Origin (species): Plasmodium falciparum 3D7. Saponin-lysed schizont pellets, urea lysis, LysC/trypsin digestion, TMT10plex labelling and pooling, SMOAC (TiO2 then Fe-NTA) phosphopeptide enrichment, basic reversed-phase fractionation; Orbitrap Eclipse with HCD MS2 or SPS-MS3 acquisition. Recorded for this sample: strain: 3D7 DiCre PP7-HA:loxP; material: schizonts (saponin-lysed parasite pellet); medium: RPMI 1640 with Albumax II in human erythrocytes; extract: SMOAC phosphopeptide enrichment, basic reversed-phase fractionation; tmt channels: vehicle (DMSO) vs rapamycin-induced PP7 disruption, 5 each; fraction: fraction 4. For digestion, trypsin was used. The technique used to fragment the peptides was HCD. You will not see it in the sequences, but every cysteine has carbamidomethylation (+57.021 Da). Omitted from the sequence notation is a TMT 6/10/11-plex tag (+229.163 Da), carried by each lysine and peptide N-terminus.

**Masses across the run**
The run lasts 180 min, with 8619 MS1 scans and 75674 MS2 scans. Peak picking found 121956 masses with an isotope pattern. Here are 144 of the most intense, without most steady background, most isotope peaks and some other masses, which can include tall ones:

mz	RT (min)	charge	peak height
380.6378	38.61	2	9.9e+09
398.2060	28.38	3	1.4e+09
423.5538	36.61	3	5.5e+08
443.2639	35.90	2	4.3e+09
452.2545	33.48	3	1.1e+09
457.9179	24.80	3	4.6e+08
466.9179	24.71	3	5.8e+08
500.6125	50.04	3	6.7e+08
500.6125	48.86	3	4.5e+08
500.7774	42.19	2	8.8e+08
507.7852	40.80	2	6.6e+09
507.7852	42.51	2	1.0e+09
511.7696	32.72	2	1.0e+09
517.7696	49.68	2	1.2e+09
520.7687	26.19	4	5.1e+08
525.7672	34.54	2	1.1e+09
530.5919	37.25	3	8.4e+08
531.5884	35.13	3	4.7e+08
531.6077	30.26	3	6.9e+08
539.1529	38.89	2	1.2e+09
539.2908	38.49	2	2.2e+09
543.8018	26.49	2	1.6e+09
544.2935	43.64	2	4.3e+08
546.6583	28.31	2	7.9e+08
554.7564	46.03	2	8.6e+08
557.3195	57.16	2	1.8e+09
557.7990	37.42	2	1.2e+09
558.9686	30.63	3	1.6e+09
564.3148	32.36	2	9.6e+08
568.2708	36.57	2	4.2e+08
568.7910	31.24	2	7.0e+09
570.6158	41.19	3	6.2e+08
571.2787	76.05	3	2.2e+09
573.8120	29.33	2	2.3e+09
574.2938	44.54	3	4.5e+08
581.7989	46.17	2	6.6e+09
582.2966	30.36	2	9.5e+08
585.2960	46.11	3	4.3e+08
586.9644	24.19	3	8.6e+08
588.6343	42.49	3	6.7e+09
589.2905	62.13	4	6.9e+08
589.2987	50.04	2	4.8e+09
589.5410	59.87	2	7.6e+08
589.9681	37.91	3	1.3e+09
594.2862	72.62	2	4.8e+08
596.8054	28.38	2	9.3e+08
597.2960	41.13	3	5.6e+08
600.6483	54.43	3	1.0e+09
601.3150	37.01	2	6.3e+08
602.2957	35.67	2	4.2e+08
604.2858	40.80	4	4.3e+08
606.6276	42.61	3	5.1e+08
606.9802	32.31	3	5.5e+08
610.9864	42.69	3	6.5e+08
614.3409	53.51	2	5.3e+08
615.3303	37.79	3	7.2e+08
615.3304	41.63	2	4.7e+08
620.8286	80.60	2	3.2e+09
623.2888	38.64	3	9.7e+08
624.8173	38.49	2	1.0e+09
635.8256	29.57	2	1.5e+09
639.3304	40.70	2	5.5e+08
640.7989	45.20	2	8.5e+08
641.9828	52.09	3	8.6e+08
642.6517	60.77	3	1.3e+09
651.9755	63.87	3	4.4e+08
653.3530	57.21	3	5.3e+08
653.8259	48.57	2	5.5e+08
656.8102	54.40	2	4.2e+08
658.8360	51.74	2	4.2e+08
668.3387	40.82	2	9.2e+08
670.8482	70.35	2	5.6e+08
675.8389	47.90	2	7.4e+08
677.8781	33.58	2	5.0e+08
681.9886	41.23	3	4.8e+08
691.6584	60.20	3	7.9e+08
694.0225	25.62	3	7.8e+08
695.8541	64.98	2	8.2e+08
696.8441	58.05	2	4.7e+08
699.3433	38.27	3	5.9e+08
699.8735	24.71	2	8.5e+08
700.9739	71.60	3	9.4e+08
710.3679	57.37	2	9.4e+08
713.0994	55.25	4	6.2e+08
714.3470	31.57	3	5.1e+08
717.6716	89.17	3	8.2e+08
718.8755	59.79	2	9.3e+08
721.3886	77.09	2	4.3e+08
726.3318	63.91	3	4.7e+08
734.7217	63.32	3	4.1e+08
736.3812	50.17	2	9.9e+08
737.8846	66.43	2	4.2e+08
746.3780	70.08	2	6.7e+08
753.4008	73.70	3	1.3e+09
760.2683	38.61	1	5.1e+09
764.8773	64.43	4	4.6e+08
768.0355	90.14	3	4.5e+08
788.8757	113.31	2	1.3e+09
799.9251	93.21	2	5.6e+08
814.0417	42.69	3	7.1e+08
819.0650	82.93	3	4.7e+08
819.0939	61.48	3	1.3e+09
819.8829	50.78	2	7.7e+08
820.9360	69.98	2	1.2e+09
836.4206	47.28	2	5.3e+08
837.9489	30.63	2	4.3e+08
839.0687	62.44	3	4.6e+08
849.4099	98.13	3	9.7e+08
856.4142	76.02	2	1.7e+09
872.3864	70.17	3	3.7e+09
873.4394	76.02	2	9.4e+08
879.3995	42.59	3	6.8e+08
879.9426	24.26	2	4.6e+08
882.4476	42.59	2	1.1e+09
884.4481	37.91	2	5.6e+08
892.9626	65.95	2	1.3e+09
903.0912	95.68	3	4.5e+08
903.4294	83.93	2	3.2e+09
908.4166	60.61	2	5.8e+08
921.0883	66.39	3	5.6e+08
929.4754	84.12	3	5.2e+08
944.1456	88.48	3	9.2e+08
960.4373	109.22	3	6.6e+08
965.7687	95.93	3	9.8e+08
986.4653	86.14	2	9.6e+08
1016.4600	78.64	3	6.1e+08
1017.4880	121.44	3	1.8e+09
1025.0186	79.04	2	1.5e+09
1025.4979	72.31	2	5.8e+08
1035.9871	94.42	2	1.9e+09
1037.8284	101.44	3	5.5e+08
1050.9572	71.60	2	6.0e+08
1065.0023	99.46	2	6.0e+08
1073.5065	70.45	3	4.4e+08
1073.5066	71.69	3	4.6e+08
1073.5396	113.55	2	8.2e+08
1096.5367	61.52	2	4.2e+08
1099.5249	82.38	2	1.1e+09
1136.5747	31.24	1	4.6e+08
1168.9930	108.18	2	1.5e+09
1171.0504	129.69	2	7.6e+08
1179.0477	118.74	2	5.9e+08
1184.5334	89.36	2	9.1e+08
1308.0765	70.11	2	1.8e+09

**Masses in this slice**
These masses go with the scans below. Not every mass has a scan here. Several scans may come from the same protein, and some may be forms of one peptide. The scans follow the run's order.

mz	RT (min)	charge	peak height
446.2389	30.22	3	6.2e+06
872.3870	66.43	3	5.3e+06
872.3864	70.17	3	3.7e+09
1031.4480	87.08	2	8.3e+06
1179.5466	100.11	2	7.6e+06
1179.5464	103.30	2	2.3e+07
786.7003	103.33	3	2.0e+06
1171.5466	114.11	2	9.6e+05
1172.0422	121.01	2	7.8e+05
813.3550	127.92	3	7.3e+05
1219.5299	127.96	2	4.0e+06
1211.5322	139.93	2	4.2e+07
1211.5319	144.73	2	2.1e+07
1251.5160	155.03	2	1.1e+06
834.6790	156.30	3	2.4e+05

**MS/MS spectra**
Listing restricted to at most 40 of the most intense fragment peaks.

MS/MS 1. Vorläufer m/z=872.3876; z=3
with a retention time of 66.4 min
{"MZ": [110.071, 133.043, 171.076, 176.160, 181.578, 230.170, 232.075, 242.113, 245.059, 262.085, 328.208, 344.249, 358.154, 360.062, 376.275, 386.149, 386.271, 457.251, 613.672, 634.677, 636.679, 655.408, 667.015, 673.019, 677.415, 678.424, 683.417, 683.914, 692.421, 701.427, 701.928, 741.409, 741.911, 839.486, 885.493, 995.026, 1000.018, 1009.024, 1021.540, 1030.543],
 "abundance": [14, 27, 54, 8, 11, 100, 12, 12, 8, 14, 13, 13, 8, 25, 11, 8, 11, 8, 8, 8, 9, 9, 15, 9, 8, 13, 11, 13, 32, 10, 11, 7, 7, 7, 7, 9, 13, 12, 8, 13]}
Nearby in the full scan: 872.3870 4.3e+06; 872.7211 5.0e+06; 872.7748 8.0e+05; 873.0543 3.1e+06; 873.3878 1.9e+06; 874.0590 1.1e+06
Peaks accounted for: b1 +R = 386.271, b8²⁺ = 741.409, y2-H2O = 262.085, b4-H3PO4 = 655.408, b4-H3PO4²⁺ = 328.208, b6-H3PO4²⁺ = 457.251, b8-H3PO4²⁺ = 692.421, immonium C(cam) = 133.043, whole tag = 230.170, b8²⁺ M+1 = 741.911
Best match: RLSS[Phospho]EEIKPAGCCS[Phospho]AACT
ID confidence: uncertain
Other contenders: RLS[Phospho]SEEIKPAGCCS[Phospho]AACT - outside chance; RLSS[Phospho]EEIKPAGCCSAACT[Phospho] - outside chance
The peaks do not settle the modification site.
From: Inner membrane complex protein 1c, putative (PF3D7_1003600, Q8IK01), if the peptide is right

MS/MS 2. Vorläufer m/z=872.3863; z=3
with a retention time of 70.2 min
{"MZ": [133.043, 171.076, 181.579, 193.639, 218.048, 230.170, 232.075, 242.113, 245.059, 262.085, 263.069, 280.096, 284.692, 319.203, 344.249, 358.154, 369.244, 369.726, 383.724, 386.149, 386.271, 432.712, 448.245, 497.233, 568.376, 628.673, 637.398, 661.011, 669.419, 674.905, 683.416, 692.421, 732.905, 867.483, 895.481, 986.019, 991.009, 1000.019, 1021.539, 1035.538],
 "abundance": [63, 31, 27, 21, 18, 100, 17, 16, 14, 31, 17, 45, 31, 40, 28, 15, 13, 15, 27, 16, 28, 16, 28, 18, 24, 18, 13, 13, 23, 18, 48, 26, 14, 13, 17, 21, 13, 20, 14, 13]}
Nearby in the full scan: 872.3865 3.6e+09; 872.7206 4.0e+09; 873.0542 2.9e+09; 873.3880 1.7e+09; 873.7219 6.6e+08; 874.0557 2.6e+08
Peaks accounted for: y2 +CT = 280.096, b1 +R = 386.271, b1²⁺ = 193.639, y2-H2O = 262.085, b3-H3PO4 = 568.376, b3-H3PO4²⁺ = 284.692, b5-H3PO4²⁺ = 432.712, b6-H3PO4²⁺ = 497.233, PAGC internal = 386.149, immonium C(cam) = 133.043, whole tag = 230.170
Best match: RLS[Phospho]S[Phospho]EEIKPAGCCSAACT
ID confidence: uncertain
Other contenders: RLS[Phospho]SEEIKPAGCCS[Phospho]AACT - uncertain
The peaks do not settle the modification site.
From: Inner membrane complex protein 1c, putative (PF3D7_1003600, Q8IK01)

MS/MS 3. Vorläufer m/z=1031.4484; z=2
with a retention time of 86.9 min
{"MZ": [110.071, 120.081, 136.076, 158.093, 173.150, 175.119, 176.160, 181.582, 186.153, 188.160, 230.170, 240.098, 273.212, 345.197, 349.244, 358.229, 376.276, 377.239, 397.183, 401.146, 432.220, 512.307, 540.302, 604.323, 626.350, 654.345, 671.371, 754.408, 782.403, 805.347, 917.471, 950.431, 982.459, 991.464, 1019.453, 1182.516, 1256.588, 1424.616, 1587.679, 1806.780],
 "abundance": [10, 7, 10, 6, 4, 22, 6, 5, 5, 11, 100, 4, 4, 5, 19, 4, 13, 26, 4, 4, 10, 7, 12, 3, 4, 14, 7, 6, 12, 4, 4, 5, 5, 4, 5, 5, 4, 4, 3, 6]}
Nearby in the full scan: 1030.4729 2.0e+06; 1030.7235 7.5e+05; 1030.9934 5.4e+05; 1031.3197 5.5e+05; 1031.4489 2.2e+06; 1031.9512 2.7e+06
Peaks accounted for: y1 +R = 175.119, y3 +QE = 432.220, y8 = 950.431, b1 +F = 377.239, b2 +Y = 540.302, b3 +N = 654.345, b4 +Q = 782.403, y1-NH3 = 158.093, y6-NH3 = 805.347, y9-H3PO4 = 1019.453, y10-H3PO4 = 1182.516, y12-H3PO4 = 1424.616, y13-H3PO4 = 1587.679, b9-H3PO4 = 1256.588, a1 = 349.244, a2 = 512.307, a3 = 626.350, a4 = 754.408, p-H3PO4²⁺ = 982.459, immonium F = 120.081, immonium Y = 136.076, whole tag = 230.170
Best match: FYNQYS[Phospho]GANFEQER
ID confidence: favoured
Other contenders: -
From: Inner membrane complex protein 1c, putative (PF3D7_1003600, Q8IK01), if the peptide is right

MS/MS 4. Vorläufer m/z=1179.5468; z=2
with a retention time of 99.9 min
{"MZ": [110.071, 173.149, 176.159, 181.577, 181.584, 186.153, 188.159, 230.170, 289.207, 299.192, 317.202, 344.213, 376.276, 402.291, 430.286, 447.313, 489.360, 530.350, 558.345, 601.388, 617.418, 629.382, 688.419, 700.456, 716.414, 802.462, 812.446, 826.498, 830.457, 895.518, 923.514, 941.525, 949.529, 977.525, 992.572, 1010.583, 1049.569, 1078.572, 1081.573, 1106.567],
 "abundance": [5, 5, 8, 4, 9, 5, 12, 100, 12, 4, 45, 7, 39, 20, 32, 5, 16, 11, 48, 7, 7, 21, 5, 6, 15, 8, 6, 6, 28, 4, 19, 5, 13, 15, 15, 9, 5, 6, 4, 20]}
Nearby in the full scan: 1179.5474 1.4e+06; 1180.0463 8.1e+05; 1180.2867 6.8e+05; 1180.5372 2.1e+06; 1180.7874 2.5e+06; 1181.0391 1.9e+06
Peaks accounted for: y1 +K = 376.276, y2 +L = 489.360, y3 +Q = 617.418, b1 +S = 317.202, b2 +I = 430.286, b3 +Q = 558.345, b4 +A = 629.382, b5 +S = 716.414, b6 +N = 830.457, b7 +F = 977.525, b8 +E = 1106.567, y4-CH4SO = 700.456, b6-H2O = 812.446, a1 = 289.207, a2 = 402.291, a3 = 530.350, a4 = 601.388, a5 = 688.419, a6 = 802.462, a7 = 949.529, a8 = 1078.572, whole tag = 230.170
Best match: SIQASNFEPS[Phospho]GS[Phospho]M[Oxidation]QLK
ID confidence: secure
Other contenders: -
From: Inner membrane complex protein 1c, putative (PF3D7_1003600, Q8IK01)

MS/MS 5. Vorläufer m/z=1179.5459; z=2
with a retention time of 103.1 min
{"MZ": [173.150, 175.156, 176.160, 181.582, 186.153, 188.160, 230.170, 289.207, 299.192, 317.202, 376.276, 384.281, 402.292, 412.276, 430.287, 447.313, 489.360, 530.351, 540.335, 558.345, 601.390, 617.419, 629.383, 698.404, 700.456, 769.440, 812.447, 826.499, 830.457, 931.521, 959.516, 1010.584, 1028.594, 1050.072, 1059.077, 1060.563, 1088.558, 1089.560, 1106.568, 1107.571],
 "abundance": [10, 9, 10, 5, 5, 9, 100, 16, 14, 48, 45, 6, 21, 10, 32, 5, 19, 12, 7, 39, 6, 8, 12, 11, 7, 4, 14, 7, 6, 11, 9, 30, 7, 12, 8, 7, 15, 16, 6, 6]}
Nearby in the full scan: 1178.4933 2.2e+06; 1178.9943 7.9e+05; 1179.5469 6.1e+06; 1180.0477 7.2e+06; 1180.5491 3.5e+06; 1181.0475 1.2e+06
The same precursor as scan 4, but 3 min later. The peaks in common include scan 4's b2, b3, b4, b6, b8, y1, y2 and y3.
Peaks accounted for: y1 +K = 376.276, y2 +L = 489.360, y3 +Q = 617.419, b1 +S = 317.202, b2 +I = 430.287, b3 +Q = 558.345, b4 +A = 629.383, b6 +SN = 830.457, b8 +FE = 1106.568, y4-CH4SO = 700.456, b2-H2O = 412.276, b3-H2O = 540.335, b5-H2O = 698.404, b6-H2O = 812.447, b7-H2O = 959.516, b8-H2O = 1088.558, a1 = 289.207, a2 = 402.292, a3 = 530.351, a4 = 601.390, whole tag = 230.170, b8-H2O M+1 = 1089.560, b8 M+1 = 1107.571
Best match: SIQASNFEPS[Phospho]GS[Phospho]M[Oxidation]QLK
ID confidence: probable
Other contenders: SIQAS[Phospho]NFEPS[Phospho]GSM[Oxidation]QLK - outside chance; SIQAS[Phospho]NFEPSGS[Phospho]M[Oxidation]QLK - outside chance
The peaks do not settle the modification site.
From: Inner membrane complex protein 1c, putative (PF3D7_1003600, Q8IK01)

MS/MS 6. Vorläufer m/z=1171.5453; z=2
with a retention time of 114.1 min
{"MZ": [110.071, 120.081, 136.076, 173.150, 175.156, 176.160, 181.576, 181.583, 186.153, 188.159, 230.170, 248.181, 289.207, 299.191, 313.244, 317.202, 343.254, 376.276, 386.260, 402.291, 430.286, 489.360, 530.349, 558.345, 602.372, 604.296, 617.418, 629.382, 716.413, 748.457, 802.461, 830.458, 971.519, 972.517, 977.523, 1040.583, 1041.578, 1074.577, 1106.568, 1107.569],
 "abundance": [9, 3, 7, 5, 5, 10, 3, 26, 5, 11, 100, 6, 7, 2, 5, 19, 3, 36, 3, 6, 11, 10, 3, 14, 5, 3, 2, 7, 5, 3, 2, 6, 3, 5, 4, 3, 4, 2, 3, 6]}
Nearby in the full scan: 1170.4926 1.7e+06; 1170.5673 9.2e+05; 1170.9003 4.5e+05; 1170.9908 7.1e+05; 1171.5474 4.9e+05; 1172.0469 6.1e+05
Against scan 5, this peptide measures about 16.00 Da lighter. The peaks in common include that scan's b2, b3, b4, b6, b8, y1, y2 and y3.
Peaks accounted for: y1 +K = 376.276, y2 +L = 489.360, y3 +Q = 617.418, y4 +M = 748.457, b1 +S = 317.202, b2 +I = 430.286, b3 +Q = 558.345, b4 +A = 629.382, b5 +S = 716.413, b6 +N = 830.458, b7 +F = 977.523, b8 +E = 1106.568, a1 = 289.207, a2 = 402.291, a3 = 530.349, a6 = 802.461, immonium F = 120.081, whole tag = 230.170
Best match: SIQASNFEPS[Phospho]GS[Phospho]MQLK
ID confidence: secure
Other contenders: -
From: Inner membrane complex protein 1c, putative (PF3D7_1003600, Q8IK01)

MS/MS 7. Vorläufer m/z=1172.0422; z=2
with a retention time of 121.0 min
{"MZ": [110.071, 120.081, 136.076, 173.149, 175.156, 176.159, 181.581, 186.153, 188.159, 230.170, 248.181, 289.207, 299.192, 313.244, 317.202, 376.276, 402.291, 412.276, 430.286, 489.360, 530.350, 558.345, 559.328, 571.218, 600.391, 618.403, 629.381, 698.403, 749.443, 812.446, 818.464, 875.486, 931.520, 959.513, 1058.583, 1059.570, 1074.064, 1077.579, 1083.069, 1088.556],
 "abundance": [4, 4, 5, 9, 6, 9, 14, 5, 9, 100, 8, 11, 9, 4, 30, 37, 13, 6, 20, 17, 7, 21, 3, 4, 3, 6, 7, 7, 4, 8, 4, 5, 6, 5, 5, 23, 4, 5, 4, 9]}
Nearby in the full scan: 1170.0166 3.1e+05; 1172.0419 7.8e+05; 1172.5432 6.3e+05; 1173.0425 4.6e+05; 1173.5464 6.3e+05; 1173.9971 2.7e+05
Compared with scan 6, this peptide measures about 0.99 Da heavier. Recurring here: scan 6's b1, b2, b3, b4, y1 and y2. Shifted by that mass: that scan's y3 to 618.403, y4 to 749.443.
Peaks accounted for: y1 +K = 376.276, y2 +L = 489.360, y3 +Q[Deamidated] = 618.403, y4 +M = 749.443, b1 +S = 317.202, b2 +I = 430.286, b3 +Q = 558.345, b4 +A = 629.381, y3-H2O = 600.391, y5-H3PO4 = 818.464, y6-H3PO4 = 875.486, b2-H2O = 412.276, b5-H2O = 698.403, b6-H2O = 812.446, b7-H2O = 959.513, b8-H2O = 1088.556, a1 = 289.207, a2 = 402.291, a3 = 530.350, immonium F = 120.081, whole tag = 230.170
Best match: SIQASNFEPS[Phospho]GS[Phospho]MQ[Deamidated]LK
ID confidence: favoured
Other contenders: -
From: Inner membrane complex protein 1c, putative (PF3D7_1003600, Q8IK01), if the peptide is right

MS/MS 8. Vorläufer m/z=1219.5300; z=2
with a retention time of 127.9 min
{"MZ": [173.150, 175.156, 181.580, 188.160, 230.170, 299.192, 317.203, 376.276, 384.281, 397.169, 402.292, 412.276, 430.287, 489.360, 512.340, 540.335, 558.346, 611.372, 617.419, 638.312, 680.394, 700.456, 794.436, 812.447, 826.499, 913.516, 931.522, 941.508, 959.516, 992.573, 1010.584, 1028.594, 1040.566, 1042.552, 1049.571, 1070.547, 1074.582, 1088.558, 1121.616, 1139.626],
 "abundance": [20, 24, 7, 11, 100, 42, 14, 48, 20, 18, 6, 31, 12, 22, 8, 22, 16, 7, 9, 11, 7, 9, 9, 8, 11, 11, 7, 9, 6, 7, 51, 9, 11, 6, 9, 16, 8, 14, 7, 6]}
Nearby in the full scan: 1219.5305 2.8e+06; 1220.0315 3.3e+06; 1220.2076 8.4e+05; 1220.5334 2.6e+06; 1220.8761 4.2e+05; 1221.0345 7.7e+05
Against scan 4, this peptide measures about 79.97 Da heavier. The peaks in common include scan 4's y1, y2 and y3. Shifted by that mass: scan 4's b1 to 397.169, b3 to 638.312.
Peaks accounted for: y1 +K = 376.276, y2 +L = 489.360, y3 +Q = 617.419, b1 +S[Phospho] = 397.169, b3 +IQ = 638.312, y4-CH4SO = 700.456, b2-H3PO4 = 412.276, b3-H3PO4 = 540.335, b4-H3PO4 = 611.372, b6-H3PO4 = 812.447, b7-H3PO4 = 959.516, b8-H3PO4 = 1088.558, whole tag = 230.170
Best match: S[Phospho]IQASNFEPS[Phospho]GS[Phospho]M[Oxidation]QLK
ID confidence: probable
Other contenders: -
From: Inner membrane complex protein 1c, putative (PF3D7_1003600, Q8IK01)

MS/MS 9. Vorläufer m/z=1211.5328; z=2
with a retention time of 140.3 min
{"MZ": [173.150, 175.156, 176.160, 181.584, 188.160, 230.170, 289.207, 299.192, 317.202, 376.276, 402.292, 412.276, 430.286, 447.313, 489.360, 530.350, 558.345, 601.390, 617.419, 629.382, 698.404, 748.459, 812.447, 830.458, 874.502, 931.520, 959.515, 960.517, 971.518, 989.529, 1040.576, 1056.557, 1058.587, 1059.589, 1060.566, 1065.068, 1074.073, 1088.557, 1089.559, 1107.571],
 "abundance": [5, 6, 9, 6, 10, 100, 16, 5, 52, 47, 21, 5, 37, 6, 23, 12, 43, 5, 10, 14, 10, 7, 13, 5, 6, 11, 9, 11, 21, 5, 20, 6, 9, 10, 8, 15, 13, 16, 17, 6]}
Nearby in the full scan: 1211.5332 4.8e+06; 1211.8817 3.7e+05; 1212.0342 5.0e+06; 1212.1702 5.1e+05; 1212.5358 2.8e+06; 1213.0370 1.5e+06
Relative to scan 6, this peptide measures about 79.97 Da heavier. Shared peaks include scan 6's b1, b2, b3, b4, y1, y2, y3 and y4.
Peaks accounted for: y1 +K = 376.276, y2 +L = 489.360, y3 +Q = 617.419, y4 +M = 748.459, b1 +S = 317.202, b2 +I = 430.286, b3 +Q = 558.345, b4 +A = 629.382, y6-H3PO4 = 874.502, b2-H2O = 412.276, b5-H3PO4 = 698.404, b6-H3PO4 = 812.447, b7-H3PO4 = 959.515, b8-H3PO4 = 1088.557, a1 = 289.207, a2 = 402.292, a3 = 530.350, a4 = 601.390, whole tag = 230.170, b7-H3PO4 M+1 = 960.517, b8-H3PO4 M+1 = 1089.559
Best match: SIQAS[Phospho]NFEPS[Phospho]GS[Phospho]MQLK
ID confidence: favoured
Other contenders: -
From: Inner membrane complex protein 1c, putative (PF3D7_1003600, Q8IK01), if the peptide is right

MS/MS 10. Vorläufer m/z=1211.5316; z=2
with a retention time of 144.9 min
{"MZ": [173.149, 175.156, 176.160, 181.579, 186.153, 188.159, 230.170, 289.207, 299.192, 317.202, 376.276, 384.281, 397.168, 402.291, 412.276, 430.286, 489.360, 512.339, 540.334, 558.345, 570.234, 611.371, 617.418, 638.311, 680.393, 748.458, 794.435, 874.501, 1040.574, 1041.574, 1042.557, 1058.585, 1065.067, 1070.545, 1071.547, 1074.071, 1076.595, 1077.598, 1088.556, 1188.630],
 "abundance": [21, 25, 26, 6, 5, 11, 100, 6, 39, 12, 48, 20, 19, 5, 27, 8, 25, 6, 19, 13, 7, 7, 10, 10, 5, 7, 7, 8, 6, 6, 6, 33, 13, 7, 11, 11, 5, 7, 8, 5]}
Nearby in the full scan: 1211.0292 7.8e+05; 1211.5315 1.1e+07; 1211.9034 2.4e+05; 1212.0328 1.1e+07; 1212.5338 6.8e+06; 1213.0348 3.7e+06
Against scan 6, the neutral mass is about 79.97 Da heavier. Shared peaks include that scan's y1, y2, y3 and y4. Shifted by that mass: that scan's b1 to 397.168, b3 to 638.311.
Peaks accounted for: y1 +K = 376.276, y2 +L = 489.360, y3 +Q = 617.418, y4 +M = 748.458, b1 +S[Phospho] = 397.168, b3 +IQ = 638.311, y6-H3PO4 = 874.501, y8-H3PO4 = 1058.585, b2-H3PO4 = 412.276, b3-H3PO4 = 540.334, b4-H3PO4 = 611.371, whole tag = 230.170
Best match: S[Phospho]IQAS[Phospho]NFEPSGS[Phospho]MQLK
ID confidence: uncertain
Other contenders: S[Phospho]IQASNFEPS[Phospho]GS[Phospho]MQLK - outside chance; S[Phospho]IQAS[Phospho]NFEPS[Phospho]GSMQLK - outside chance
The peaks do not settle the modification site.
From: Inner membrane complex protein 1c, putative (PF3D7_1003600, Q8IK01)

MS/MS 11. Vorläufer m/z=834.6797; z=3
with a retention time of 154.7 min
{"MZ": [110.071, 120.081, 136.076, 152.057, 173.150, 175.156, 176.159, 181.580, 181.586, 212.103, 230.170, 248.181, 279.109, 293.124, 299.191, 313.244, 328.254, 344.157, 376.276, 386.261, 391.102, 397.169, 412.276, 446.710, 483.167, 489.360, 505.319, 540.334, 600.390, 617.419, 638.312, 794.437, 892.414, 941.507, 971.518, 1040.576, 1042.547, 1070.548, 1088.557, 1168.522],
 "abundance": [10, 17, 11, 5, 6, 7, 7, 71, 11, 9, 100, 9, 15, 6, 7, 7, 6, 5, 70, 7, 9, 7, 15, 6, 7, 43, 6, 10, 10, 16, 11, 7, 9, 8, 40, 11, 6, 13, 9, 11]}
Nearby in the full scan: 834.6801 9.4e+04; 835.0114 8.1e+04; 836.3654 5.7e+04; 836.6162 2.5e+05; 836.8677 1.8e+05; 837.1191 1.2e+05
Against scan 6, this peptide measures about 159.94 Da heavier. The peaks in common include that scan's y1, y2 and y3.
Peaks accounted for: y1 +K = 376.276, y2 +L = 489.360, y3 +Q = 617.419, b1 +S[Phospho] = 397.169, b3 +IQ = 638.312, y3-NH3 = 600.390, b2-H3PO4 = 412.276, b3-H3PO4 = 540.334, b6-H3PO4 = 892.414, b8-H3PO4 = 1168.522, immonium F = 120.081, whole tag = 230.170
Best match: S[Phospho]IQAS[Phospho]NFEPS[Phospho]GS[Phospho]MQLK
ID confidence: secure
Other contenders: -
From: Inner membrane complex protein 1c, putative (PF3D7_1003600, Q8IK01)

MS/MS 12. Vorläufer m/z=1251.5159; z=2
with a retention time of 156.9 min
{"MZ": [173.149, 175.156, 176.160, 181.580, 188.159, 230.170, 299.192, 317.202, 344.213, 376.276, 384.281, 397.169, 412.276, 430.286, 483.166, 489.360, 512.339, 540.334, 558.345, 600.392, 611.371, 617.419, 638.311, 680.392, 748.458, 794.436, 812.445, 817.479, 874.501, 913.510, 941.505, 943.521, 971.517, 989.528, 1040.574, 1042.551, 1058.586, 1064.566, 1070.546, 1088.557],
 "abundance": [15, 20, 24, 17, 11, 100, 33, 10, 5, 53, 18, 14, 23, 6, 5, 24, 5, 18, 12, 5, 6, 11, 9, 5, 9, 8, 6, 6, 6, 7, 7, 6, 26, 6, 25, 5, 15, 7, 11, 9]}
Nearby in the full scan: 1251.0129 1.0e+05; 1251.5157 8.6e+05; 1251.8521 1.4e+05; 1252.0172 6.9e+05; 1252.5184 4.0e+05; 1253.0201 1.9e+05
The same neutral mass as scan 11, in a different charge state, but 2 min later. The peaks in common include scan 11's b1, b3, y1, y2 and y3.
Peaks accounted for: y1 +K = 376.276, y2 +L = 489.360, y3 +Q = 617.419, y4 +M = 748.458, b1 +S[Phospho] = 397.169, b3 +IQ = 638.311, y3-NH3 = 600.392, y5-H3PO4 = 817.479, y6-H3PO4 = 874.501, b2-H3PO4 = 412.276, b3-H3PO4 = 540.334, b4-H3PO4 = 611.371, whole tag = 230.170
Best match: S[Phospho]IQAS[Phospho]NFEPS[Phospho]GS[Phospho]MQLK
ID confidence: probable
Other contenders: -
From: Inner membrane complex protein 1c, putative (PF3D7_1003600, Q8IK01)

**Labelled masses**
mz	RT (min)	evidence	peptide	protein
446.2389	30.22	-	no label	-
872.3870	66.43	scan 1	RLSS[Phospho]EEIKPAGCCS[Phospho]AACT (only a guess)	Inner membrane complex protein 1c, putative (Q8IK01), if the peptide is right
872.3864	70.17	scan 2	RLS[Phospho]S[Phospho]EEIKPAGCCSAACT (site uncertain)	Inner membrane complex protein 1c, putative (Q8IK01)
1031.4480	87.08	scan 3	FYNQYS[Phospho]GANFEQER (uncertain)	Inner membrane complex protein 1c, putative (Q8IK01), if the peptide is right
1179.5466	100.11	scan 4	SIQASNFEPS[Phospho]GS[Phospho]M[Oxidation]QLK	Inner membrane complex protein 1c, putative (Q8IK01)
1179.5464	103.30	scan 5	SIQASNFEPS[Phospho]GS[Phospho]M[Oxidation]QLK (site uncertain)	Inner membrane complex protein 1c, putative (Q8IK01)
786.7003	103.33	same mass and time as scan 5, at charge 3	SIQASNFEPS[Phospho]GS[Phospho]M[Oxidation]QLK (site uncertain)	Inner membrane complex protein 1c, putative (Q8IK01)
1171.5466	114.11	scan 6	SIQASNFEPS[Phospho]GS[Phospho]MQLK	Inner membrane complex protein 1c, putative (Q8IK01)
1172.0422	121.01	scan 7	SIQASNFEPS[Phospho]GS[Phospho]MQ[Deamidated]LK (uncertain)	Inner membrane complex protein 1c, putative (Q8IK01), if the peptide is right
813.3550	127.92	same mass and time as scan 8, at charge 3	S[Phospho]IQASNFEPS[Phospho]GS[Phospho]M[Oxidation]QLK	Inner membrane complex protein 1c, putative (Q8IK01)
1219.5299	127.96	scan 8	S[Phospho]IQASNFEPS[Phospho]GS[Phospho]M[Oxidation]QLK	Inner membrane complex protein 1c, putative (Q8IK01)
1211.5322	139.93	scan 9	SIQAS[Phospho]NFEPS[Phospho]GS[Phospho]MQLK (uncertain)	Inner membrane complex protein 1c, putative (Q8IK01), if the peptide is right
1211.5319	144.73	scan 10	S[Phospho]IQAS[Phospho]NFEPSGS[Phospho]MQLK (site uncertain)	Inner membrane complex protein 1c, putative (Q8IK01)
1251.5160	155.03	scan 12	S[Phospho]IQAS[Phospho]NFEPS[Phospho]GS[Phospho]MQLK	Inner membrane complex protein 1c, putative (Q8IK01)
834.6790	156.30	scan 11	S[Phospho]IQAS[Phospho]NFEPS[Phospho]GS[Phospho]MQLK	Inner membrane complex protein 1c, putative (Q8IK01)

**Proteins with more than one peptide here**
- Scans 2, 4, 5, 6, 8, 10, 11 and 12: 2 peptides of Inner membrane complex protein 1c, putative (PF3D7_1003600, Q8IK01). These scans cover residues 248-281 of its 281 residues. Scans 1, 3, 7 and 9 may belong here too.